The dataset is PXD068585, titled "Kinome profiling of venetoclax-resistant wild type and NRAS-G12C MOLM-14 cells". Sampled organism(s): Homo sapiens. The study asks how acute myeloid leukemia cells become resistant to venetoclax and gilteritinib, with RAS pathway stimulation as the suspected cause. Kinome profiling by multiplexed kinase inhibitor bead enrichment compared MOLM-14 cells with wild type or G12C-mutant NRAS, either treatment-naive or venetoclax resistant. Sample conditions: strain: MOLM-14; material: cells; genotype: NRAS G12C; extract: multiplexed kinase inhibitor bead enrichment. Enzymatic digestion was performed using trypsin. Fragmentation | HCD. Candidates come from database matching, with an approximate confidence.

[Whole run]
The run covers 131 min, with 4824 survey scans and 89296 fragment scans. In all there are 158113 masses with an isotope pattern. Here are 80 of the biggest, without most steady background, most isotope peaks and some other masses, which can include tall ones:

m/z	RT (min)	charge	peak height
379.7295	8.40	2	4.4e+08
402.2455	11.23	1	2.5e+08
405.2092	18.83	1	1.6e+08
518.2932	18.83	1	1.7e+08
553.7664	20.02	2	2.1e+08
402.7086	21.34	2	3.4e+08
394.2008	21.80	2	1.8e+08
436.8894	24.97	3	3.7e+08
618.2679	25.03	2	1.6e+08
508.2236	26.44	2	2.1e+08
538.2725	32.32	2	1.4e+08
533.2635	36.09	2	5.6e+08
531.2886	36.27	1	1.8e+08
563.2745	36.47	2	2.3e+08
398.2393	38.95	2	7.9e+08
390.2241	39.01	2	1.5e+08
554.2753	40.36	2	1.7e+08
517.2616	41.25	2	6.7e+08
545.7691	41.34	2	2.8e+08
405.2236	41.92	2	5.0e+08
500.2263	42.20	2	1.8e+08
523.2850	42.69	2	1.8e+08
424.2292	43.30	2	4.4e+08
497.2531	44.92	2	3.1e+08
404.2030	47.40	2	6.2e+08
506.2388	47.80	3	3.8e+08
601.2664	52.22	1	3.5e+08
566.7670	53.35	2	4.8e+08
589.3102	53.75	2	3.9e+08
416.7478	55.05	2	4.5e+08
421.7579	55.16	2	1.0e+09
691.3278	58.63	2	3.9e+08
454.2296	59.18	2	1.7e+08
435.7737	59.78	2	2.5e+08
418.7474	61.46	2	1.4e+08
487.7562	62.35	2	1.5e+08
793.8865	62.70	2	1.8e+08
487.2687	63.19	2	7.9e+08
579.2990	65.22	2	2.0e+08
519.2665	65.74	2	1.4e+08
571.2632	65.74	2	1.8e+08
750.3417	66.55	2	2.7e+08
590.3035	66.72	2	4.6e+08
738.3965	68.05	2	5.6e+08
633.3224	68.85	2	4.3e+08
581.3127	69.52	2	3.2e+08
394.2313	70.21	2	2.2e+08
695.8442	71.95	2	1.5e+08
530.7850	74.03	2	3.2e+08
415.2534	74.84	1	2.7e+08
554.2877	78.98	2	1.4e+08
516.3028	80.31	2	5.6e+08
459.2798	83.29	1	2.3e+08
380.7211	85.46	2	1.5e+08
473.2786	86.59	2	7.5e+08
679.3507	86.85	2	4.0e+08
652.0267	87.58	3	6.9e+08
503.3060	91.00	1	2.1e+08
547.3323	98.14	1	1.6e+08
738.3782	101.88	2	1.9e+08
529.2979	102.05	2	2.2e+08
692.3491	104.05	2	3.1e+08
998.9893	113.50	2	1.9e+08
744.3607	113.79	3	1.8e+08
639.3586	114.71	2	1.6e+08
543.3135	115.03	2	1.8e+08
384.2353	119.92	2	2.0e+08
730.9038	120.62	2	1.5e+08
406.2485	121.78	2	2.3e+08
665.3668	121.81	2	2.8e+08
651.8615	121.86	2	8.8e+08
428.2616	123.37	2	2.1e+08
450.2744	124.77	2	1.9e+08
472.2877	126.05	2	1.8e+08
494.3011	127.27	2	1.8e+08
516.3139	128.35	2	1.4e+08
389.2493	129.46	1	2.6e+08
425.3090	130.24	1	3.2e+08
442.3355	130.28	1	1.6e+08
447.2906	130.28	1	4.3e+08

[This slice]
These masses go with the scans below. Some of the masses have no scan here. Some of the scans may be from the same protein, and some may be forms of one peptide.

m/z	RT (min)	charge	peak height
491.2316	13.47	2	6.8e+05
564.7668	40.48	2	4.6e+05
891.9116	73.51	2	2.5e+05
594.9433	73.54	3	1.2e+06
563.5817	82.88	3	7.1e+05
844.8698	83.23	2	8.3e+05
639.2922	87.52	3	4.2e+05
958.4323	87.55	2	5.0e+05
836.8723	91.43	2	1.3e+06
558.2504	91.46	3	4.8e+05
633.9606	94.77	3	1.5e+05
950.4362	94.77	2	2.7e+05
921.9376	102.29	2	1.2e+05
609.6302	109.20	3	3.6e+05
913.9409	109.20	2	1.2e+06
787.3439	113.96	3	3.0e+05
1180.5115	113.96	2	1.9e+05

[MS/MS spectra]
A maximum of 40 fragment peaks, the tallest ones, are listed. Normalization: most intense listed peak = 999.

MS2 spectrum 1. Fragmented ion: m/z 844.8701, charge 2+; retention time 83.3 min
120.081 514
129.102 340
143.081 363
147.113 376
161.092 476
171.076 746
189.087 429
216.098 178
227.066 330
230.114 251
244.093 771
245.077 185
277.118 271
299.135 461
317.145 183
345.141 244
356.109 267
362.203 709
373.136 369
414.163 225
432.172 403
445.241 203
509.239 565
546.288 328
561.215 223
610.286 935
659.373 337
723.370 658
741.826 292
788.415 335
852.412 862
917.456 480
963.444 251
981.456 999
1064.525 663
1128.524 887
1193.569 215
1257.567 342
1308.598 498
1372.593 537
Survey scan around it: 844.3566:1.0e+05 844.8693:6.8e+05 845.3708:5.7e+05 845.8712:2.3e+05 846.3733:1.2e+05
Annotation:
147.113,y1 +K
362.203,y3 +SQ
509.239,y4 +M[+15.9949]
610.286,y5 +T
723.370,y6 +L
852.412,y7 +E
981.456,y8 +E
1128.524,y9 +F
1257.567,y10 +E
1372.593,y11 +D
189.087,b2 +ST
317.145,b3 +Q
432.172,b4 +D
561.215,b5 +E
129.102,y1-H2O
445.241,y4-CH4SO
546.288,y5-CH4SO
659.373,y6-CH4SO
788.415,y7-CH4SO
917.456,y8-CH4SO
963.444,y8-H2O
1064.525,y9-CH4SO
1193.569,y10-CH4SO
1308.598,y11-CH4SO
741.826,y12-H2O 2+
171.076,b2-H2O
299.135,b3-H2O
414.163,b4-H2O
161.092,a2
216.098,internal SQ
227.066,internal DE-H2O
230.114,internal TQ
244.093,internal QD
245.077,internal DE
277.118,internal EF
345.141,internal TQD
373.136,internal QDE
120.081,immonium F
First choice: STQDEFEELTM[+15.9949]SQK
Confidence: 99%

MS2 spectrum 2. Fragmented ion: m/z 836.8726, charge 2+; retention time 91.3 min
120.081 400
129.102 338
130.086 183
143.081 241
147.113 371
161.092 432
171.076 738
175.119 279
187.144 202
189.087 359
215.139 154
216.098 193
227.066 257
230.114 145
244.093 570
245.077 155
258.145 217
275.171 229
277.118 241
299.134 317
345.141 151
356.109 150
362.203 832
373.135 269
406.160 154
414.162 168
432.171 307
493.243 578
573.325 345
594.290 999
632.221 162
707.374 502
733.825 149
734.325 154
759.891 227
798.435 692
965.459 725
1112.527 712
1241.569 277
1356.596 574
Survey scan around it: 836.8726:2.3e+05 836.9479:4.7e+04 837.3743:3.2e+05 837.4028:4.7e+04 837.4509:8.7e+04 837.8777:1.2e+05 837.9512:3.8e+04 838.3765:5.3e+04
Relative to scan 1, this peptide measures about 15.99 Da lighter. The peaks in common include scan 1's b2, b4, y1 and y3. Shifted by that mass: that scan's y4 to 493.243, y5 to 594.290, y6 to 707.374, y8 to 965.459, y9 to 1112.527.
Annotation:
147.113,y1 +K
275.171,y2 +Q
362.203,y3 +S
493.243,y4 +M
594.290,y5 +T
707.374,y6 +L
965.459,y8 +EE
1112.527,y9 +F
1241.569,y10 +E
1356.596,y11 +D
189.087,b2 +ST
432.171,b4 +QD
129.102,y1-H2O
130.086,y1-NH3
258.145,y2-NH3
733.825,y12-H2O 2+
734.325,y12-NH3 2+
171.076,b2-H2O
299.134,b3-H2O
414.162,b4-H2O
161.092,a2
187.144,internal LT-CO
215.139,internal LT
216.098,internal SQ
227.066,internal DE-H2O
230.114,internal TQ
244.093,internal QD
245.077,internal DE
277.118,internal EF
345.141,internal TQD
373.135,internal QDE
406.160,internal EFE
120.081,immonium F
First choice: STQDEFEELTMSQK
Confidence: 99%

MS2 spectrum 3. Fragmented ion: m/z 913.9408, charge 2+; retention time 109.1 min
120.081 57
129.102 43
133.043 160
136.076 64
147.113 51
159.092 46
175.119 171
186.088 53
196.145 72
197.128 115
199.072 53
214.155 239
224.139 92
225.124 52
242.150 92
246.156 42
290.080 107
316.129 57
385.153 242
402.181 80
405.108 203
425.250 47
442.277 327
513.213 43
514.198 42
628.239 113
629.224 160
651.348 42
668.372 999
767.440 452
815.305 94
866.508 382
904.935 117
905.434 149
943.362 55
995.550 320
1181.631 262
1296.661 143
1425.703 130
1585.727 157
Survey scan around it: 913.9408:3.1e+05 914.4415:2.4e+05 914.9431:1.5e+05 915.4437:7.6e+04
Annotation:
175.119,y1 +R
246.156,y2 +A
442.277,y4 +PV
668.372,y6 +PE
767.440,y7 +V
866.508,y8 +V
995.550,y9 +E
1181.631,y10 +W
1296.661,y11 +D
1425.703,y12 +E
1585.727,y13 +C[+57.0215]
242.150,b2 +QL
402.181,b3 +C[+57.0215]
425.250,y4-NH3
651.348,y6-NH3
224.139,b2-H2O
225.124,b2-NH3
385.153,b3-NH3
513.213,b4-H2O
514.198,b4-NH3
628.239,b5-H2O
629.224,b5-NH3
815.305,b6-NH3
943.362,b7-H2O
214.155,a2
904.935,precursor-H2O 2+
905.434,precursor-NH3 2+
197.128,internal VP
290.080,internal C[+57.0215]E
316.129,internal WE
405.108,internal C[+57.0215]ED
133.043,immonium C(cam)
159.092,immonium W
First choice: QLC[+57.0215]EDWEVVPEPVAR
Confidence: 99%

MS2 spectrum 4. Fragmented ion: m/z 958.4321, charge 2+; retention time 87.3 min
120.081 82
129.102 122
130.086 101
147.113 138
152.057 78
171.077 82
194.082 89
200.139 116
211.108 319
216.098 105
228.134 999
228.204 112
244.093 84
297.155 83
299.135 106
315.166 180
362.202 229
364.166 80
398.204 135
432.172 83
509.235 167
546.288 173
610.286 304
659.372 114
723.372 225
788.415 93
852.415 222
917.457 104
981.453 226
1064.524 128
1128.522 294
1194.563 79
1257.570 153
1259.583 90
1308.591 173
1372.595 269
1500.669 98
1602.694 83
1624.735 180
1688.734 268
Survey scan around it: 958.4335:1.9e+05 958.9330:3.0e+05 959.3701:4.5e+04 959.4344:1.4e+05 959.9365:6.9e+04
Compared with scan 1, this peptide measures about 227.12 Da heavier. Shared peaks include that scan's y4, y5, y6, y7, y8, y9, y10 and y11.
Annotation:
147.113,y1 +K
362.202,y3 +SQ
509.235,y4 +M[+15.9949]
610.286,y5 +T
723.372,y6 +L
852.415,y7 +E
981.453,y8 +E
1128.522,y9 +F
1257.570,y10 +E
1372.595,y11 +D
1688.734,y14 +STQ
228.134,b2 +VQ
315.166,b3 +S
129.102,y1-H2O
130.086,y1-NH3
546.288,y5-CH4SO
659.372,y6-CH4SO
788.415,y7-CH4SO
917.457,y8-CH4SO
1064.524,y9-CH4SO
1308.591,y11-CH4SO
1624.735,y14-CH4SO
211.108,b2-NH3
297.155,b3-H2O
398.204,b4-H2O
200.139,a2
216.098,internal QS
244.093,internal QD
432.172,internal STQD
120.081,immonium F
First choice: VQSTQDEFEELTM[+15.9949]SQK
Confidence: 99%

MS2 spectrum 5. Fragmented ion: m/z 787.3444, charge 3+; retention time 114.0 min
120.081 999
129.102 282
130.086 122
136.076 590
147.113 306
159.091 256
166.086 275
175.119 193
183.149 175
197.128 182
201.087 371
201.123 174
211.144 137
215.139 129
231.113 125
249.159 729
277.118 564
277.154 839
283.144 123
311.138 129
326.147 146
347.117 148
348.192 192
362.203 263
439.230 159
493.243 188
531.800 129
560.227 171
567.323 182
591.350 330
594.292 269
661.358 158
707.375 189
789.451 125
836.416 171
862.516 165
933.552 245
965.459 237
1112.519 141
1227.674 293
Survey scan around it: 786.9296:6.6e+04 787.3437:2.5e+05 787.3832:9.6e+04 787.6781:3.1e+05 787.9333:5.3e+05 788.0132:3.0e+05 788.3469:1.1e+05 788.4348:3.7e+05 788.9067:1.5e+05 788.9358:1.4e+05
Against scan 2, the neutral mass is about 687.28 Da heavier. Shared peaks include scan 2's y1, y3, y4, y5, y6, y8 and y9.
Annotation:
147.113,y1 +K
362.203,y3 +SQ
493.243,y4 +M
594.292,y5 +T
707.375,y6 +L
836.416,y7 +E
965.459,y8 +E
1112.519,y9 +F
347.117,b2 +WC[+57.0215]
560.227,b4 +NV
129.102,y1-H2O
130.086,y1-NH3
120.081,immonium F
159.091,immonium W
First choice: WC[+57.0215]NVQSTQDEFEELTMSQK
Confidence: 99%

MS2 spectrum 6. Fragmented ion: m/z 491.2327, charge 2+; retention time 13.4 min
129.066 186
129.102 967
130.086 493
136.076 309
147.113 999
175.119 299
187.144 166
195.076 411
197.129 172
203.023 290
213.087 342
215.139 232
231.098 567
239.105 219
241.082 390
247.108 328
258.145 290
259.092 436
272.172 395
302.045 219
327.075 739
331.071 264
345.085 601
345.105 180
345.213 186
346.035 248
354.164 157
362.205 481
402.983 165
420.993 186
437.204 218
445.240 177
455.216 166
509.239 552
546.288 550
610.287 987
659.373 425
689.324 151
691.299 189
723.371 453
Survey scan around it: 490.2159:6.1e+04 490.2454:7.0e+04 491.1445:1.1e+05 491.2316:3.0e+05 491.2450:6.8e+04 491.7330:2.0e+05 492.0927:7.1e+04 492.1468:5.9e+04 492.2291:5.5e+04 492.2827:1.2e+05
Compared with scan 1, this peptide measures about 707.27 Da lighter. Recurring here: that scan's y1, y3, y4, y5 and y6.
Annotation:
147.113,y1 +K
362.205,y3 +SQ
509.239,y4 +M[+15.9949]
610.287,y5 +T
723.371,y6 +L
259.092,b2 +EE
129.102,y1-H2O
130.086,y1-NH3
258.145,y2-NH3
445.240,y4-CH4SO
546.288,y5-CH4SO
659.373,y6-CH4SO
241.082,b2-H2O
354.164,b3-H2O
455.216,b4-H2O
231.098,a2
187.144,internal LT-CO
197.129,internal LT-H2O
215.139,internal LT
First choice: EELTM[+15.9949]SQK
Confidence: 99%

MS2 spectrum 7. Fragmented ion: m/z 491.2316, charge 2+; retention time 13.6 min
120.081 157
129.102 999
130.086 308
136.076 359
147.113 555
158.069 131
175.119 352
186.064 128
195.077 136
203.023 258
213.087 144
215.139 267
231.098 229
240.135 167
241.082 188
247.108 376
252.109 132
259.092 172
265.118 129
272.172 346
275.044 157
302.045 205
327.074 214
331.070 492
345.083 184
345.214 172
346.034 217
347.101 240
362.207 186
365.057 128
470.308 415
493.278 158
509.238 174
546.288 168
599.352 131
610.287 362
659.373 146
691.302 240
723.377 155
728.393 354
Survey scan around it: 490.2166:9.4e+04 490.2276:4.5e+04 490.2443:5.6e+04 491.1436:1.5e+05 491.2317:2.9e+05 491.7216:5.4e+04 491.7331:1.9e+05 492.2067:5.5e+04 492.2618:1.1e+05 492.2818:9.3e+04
The same precursor as scan 6 and at about the same time. Recurring here: that scan's b2, y1, y3, y4, y5 and y6.
Annotation:
147.113,y1 +K
362.207,y3 +SQ
509.238,y4 +M[+15.9949]
610.287,y5 +T
723.377,y6 +L
259.092,b2 +EE
129.102,y1-H2O
130.086,y1-NH3
546.288,y5-CH4SO
659.373,y6-CH4SO
241.082,b2-H2O
231.098,a2
First choice: EELTM[+15.9949]SQK
Confidence: 99%

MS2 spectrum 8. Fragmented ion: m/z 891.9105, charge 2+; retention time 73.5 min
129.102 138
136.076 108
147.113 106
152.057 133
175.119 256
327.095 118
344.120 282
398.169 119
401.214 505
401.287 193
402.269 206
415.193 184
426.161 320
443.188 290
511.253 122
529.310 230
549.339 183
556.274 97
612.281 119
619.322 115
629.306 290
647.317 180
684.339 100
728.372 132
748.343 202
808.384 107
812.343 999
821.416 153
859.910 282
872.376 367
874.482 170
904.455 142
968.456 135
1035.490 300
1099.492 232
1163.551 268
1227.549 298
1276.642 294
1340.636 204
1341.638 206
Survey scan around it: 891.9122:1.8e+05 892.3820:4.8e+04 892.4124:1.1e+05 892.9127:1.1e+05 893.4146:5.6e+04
Annotation:
175.119,y1 +R
401.214,y3 +PE
529.310,y4 +K
821.416,y6 +YE
968.456,y7 +M[+15.9949]
1099.492,y8 +M
1227.549,y9 +Q
1340.636,y10 +L
344.120,b4
443.188,b5 +V
556.274,b6 +L
904.455,y7-CH4SO
1035.490,y8-CH4SO
1163.551,y9-CH4SO
1276.642,y10-CH4SO
327.095,b4-NH3
426.161,b5-NH3
415.193,a5
859.910,precursor-CH4SO 2+
136.076,immonium Y
1341.638,y10 M+1
First choice: N[+0.9840]GGNVLQMM[+15.9949]YEKPER
Confidence: 80%
Other possibilities: NGGN[+0.9840]VLQMM[+15.9949]YEKPER (15%)

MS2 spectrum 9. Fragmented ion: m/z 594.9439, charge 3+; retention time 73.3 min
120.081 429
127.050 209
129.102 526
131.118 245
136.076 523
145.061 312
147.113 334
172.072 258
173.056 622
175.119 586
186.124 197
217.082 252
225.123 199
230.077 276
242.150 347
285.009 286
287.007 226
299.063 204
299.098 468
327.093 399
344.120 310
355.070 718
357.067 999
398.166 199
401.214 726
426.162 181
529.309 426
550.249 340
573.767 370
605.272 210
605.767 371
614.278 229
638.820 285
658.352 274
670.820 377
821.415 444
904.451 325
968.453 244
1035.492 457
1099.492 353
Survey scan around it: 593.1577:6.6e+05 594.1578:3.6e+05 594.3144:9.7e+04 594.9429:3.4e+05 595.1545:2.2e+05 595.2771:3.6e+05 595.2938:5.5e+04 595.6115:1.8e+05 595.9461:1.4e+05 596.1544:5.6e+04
Annotation:
175.119,y1 +R
401.214,y3 +PE
529.309,y4 +K
658.352,y5 +E
821.415,y6 +Y
968.453,y7 +M[+15.9949]
1099.492,y8 +M
550.249,y8 2+
614.278,y9 2+ +Q
670.820,y10 2+ +L
173.056,b2 +N[+0.9840]G
230.077,b3 +G
344.120,b4 +N
904.451,y7-CH4SO
1035.492,y8-CH4SO
605.272,y9-H2O 2+
605.767,y9-NH3 2+
638.820,y10-CH4SO 2+
327.093,b4-NH3
426.162,b5-NH3
145.061,a2
172.072,internal GN
242.150,internal LQ
136.076,immonium Y
First choice: N[+0.9840]GGNVLQMM[+15.9949]YEKPER
Confidence: 95%

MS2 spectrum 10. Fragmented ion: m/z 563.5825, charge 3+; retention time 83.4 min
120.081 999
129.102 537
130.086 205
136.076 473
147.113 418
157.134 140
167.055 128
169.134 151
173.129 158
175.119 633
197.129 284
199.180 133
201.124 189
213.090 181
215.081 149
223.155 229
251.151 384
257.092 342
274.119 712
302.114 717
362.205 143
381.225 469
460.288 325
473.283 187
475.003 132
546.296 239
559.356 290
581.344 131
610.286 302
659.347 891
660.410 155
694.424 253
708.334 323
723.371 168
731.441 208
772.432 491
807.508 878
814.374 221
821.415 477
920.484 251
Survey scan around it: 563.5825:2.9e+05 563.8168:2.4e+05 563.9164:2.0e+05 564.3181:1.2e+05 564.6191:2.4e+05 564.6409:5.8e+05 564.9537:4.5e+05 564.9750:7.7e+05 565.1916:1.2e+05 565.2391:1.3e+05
The same neutral mass as scan 1, at another charge and at about the same time. Shared peaks include that scan's y1, y3, y5 and y6.
Annotation:
147.113,y1 +K
362.205,y3 +SQ
610.286,y5 +TM[+15.9949]
723.371,y6 +L
129.102,y1-H2O
130.086,y1-NH3
120.081,immonium F
First choice: STQDEFEELTM[+15.9949]SQK
Confidence: 90%

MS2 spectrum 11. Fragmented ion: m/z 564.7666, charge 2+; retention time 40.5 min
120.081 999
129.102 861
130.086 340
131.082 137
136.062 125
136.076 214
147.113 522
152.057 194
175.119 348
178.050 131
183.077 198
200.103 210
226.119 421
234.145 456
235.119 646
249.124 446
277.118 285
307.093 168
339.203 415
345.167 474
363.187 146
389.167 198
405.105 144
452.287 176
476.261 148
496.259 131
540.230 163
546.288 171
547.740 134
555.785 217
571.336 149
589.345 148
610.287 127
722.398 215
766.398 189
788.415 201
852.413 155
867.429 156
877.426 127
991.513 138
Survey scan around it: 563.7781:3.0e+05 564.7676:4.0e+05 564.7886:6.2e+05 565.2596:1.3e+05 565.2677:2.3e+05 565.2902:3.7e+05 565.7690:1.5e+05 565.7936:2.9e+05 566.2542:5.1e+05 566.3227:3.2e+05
Compared with scan 1, this peptide measures about 560.21 Da lighter. Recurring here: scan 1's y1, y5 and y7.
Annotation:
147.113,y1 +K
610.287,y5
852.413,y7 +EL
277.118,b2 +FE
129.102,y1-H2O
130.086,y1-NH3
546.288,y5-CH4SO
788.415,y7-CH4SO
249.124,a2
120.081,immonium F
First choice: FEELTM[+15.9949]SQK
Confidence: 50%

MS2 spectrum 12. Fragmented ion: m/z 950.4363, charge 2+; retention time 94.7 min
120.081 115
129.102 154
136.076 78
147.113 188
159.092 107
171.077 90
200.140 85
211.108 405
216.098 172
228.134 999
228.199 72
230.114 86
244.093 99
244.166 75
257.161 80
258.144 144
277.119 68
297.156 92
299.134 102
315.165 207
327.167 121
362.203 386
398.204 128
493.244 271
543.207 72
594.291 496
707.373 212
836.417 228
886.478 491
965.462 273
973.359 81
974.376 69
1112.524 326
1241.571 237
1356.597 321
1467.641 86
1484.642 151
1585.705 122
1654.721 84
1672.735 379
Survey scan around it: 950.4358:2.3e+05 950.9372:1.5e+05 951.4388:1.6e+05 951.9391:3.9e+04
Relative to scan 4, the neutral mass is about 15.99 Da lighter. Recurring here: scan 4's b2, b3, y1 and y3. Shifted by that mass: that scan's y4 to 493.244, y5 to 594.291, y6 to 707.373, y7 to 836.417, y8 to 965.462.
Annotation:
147.113,y1 +K
362.203,y3 +SQ
493.244,y4 +M
594.291,y5 +T
707.373,y6 +L
836.417,y7 +E
965.462,y8 +E
1112.524,y9 +F
1241.571,y10 +E
1356.597,y11 +D
1585.705,y13 +TQ
1672.735,y14 +S
228.134,b2 +VQ
315.165,b3 +S
129.102,y1-H2O
257.161,y2-H2O
258.144,y2-NH3
1467.641,y12-NH3
1654.721,y14-H2O
211.108,b2-NH3
297.156,b3-H2O
398.204,b4-H2O
200.140,a2
216.098,internal QS
230.114,internal TQ
244.093,internal QD
277.119,internal EF
120.081,immonium F
First choice: VQSTQDEFEELTMSQK
Confidence: 99%

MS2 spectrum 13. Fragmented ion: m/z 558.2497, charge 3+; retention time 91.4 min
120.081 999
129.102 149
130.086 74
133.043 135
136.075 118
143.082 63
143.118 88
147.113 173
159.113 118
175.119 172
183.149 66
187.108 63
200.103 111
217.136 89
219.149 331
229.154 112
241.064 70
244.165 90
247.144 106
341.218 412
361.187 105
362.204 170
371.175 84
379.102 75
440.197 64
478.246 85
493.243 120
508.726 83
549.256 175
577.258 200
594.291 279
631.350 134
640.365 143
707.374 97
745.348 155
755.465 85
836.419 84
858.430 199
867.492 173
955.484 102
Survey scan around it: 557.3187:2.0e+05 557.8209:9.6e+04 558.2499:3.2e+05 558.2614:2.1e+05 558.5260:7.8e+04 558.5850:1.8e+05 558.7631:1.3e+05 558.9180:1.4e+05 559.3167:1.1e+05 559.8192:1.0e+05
Same neutral mass as scan 2, in a different charge state and at about the same time. Recurring here: that scan's y1, y3, y4, y5 and y6.
Annotation:
147.113,y1 +K
362.204,y3 +SQ
493.243,y4 +M
594.291,y5 +T
707.374,y6 +L
836.419,y7 +E
129.102,y1-H2O
130.086,y1-NH3
120.081,immonium F
First choice: STQDEFEELTMSQK
Confidence: 90%

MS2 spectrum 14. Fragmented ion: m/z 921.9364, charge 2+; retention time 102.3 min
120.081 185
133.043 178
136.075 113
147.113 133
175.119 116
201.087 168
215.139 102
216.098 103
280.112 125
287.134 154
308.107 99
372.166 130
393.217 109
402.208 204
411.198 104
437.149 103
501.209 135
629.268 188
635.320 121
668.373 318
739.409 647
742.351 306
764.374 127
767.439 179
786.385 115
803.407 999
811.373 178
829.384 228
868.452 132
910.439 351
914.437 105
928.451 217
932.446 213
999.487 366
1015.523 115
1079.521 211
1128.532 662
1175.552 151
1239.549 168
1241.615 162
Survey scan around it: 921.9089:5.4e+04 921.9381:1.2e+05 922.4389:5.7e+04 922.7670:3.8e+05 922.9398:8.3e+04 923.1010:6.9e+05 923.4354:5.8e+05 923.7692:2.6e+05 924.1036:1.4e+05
Annotation:
175.119,y1 +R
668.373,y6
767.439,y7 +V
133.043,immonium C(cam)
First choice: QLC[+57.0215]EDW[+15.9949]EVVPEPVAR
Confidence: 35%

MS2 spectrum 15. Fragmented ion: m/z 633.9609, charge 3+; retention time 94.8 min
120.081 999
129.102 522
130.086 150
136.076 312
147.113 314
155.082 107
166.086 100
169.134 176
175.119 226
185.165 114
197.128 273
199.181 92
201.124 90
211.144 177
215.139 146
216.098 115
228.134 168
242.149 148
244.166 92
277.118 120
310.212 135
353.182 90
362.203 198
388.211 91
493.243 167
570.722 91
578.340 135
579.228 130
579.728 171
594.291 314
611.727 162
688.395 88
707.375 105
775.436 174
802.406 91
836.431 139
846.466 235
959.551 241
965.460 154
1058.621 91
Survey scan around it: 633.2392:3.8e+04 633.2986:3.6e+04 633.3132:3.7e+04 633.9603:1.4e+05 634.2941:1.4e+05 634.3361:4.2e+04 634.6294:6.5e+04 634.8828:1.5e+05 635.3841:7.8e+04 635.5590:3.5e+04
Same neutral mass as scan 12, at another charge and at about the same time. Shared peaks include that scan's b2, y1, y3, y4, y5, y6 and y8.
Annotation:
147.113,y1 +K
362.203,y3 +SQ
493.243,y4 +M
594.291,y5 +T
707.375,y6 +L
965.460,y8 +EE
228.134,b2 +VQ
129.102,y1-H2O
130.086,y1-NH3
120.081,immonium F
First choice: VQSTQDEFEELTMSQK
Confidence: 99%

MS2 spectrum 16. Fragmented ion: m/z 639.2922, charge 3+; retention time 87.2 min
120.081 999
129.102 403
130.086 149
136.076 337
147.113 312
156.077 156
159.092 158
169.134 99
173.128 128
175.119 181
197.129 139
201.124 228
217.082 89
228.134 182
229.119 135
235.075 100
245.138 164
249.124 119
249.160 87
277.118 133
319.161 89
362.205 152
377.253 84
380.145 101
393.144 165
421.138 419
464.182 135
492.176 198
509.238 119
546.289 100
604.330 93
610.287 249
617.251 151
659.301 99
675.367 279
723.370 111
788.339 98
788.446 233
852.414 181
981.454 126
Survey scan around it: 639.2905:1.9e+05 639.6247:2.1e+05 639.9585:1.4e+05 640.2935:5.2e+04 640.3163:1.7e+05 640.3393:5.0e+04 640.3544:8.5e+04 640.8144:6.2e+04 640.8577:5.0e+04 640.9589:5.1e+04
Same neutral mass as scan 4, in a different charge state and at about the same time. The peaks in common include scan 4's b2, y1, y3, y4, y5, y6, y7 and y8.
Annotation:
147.113,y1 +K
362.205,y3 +SQ
509.238,y4 +M[+15.9949]
610.287,y5 +T
723.370,y6 +L
852.414,y7 +E
981.454,y8 +E
228.134,b2 +VQ
659.301,b6
788.339,b7 +E
129.102,y1-H2O
130.086,y1-NH3
546.289,y5-CH4SO
464.182,internal TM[+15.9949]SQ
120.081,immonium F
First choice: VQSTQDEFEELTM[+15.9949]SQK
Confidence: 99%

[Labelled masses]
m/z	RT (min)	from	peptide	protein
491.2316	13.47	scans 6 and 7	EELTM[+15.9949]SQK	DCK
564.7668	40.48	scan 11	FEELTM[+15.9949]SQK (uncertain)	DCK, if the peptide is right
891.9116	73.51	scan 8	N[+0.9840]GGNVLQMM[+15.9949]YEKPER (site uncertain)	DCK
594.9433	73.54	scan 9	N[+0.9840]GGNVLQMM[+15.9949]YEKPER	DCK
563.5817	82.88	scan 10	STQDEFEELTM[+15.9949]SQK	DCK
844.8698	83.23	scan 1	STQDEFEELTM[+15.9949]SQK	DCK
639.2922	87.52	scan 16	VQSTQDEFEELTM[+15.9949]SQK	DCK
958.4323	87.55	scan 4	VQSTQDEFEELTM[+15.9949]SQK	DCK
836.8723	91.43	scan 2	STQDEFEELTMSQK	DCK
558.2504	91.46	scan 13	STQDEFEELTMSQK	DCK
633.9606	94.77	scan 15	VQSTQDEFEELTMSQK	DCK
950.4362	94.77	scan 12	VQSTQDEFEELTMSQK	DCK
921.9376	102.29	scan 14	QLC[+57.0215]EDW[+15.9949]EVVPEPVAR (only a guess)	DCK, if the peptide is right
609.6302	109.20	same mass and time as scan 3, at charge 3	QLC[+57.0215]EDWEVVPEPVAR	DCK
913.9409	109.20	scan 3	QLC[+57.0215]EDWEVVPEPVAR	DCK
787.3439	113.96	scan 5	WC[+57.0215]NVQSTQDEFEELTMSQK	DCK
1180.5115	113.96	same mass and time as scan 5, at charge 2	WC[+57.0215]NVQSTQDEFEELTMSQK	DCK

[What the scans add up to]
- Scans 1, 2, 3, 4, 5, 6, 7, 8, 9, 10, 12, 13, 15 and 16: 6 peptides of Deoxycytidine kinase (DCK, P27707). These scans cover residues 43-91 of its 260 residues. Scans 11 and 14 may belong here too.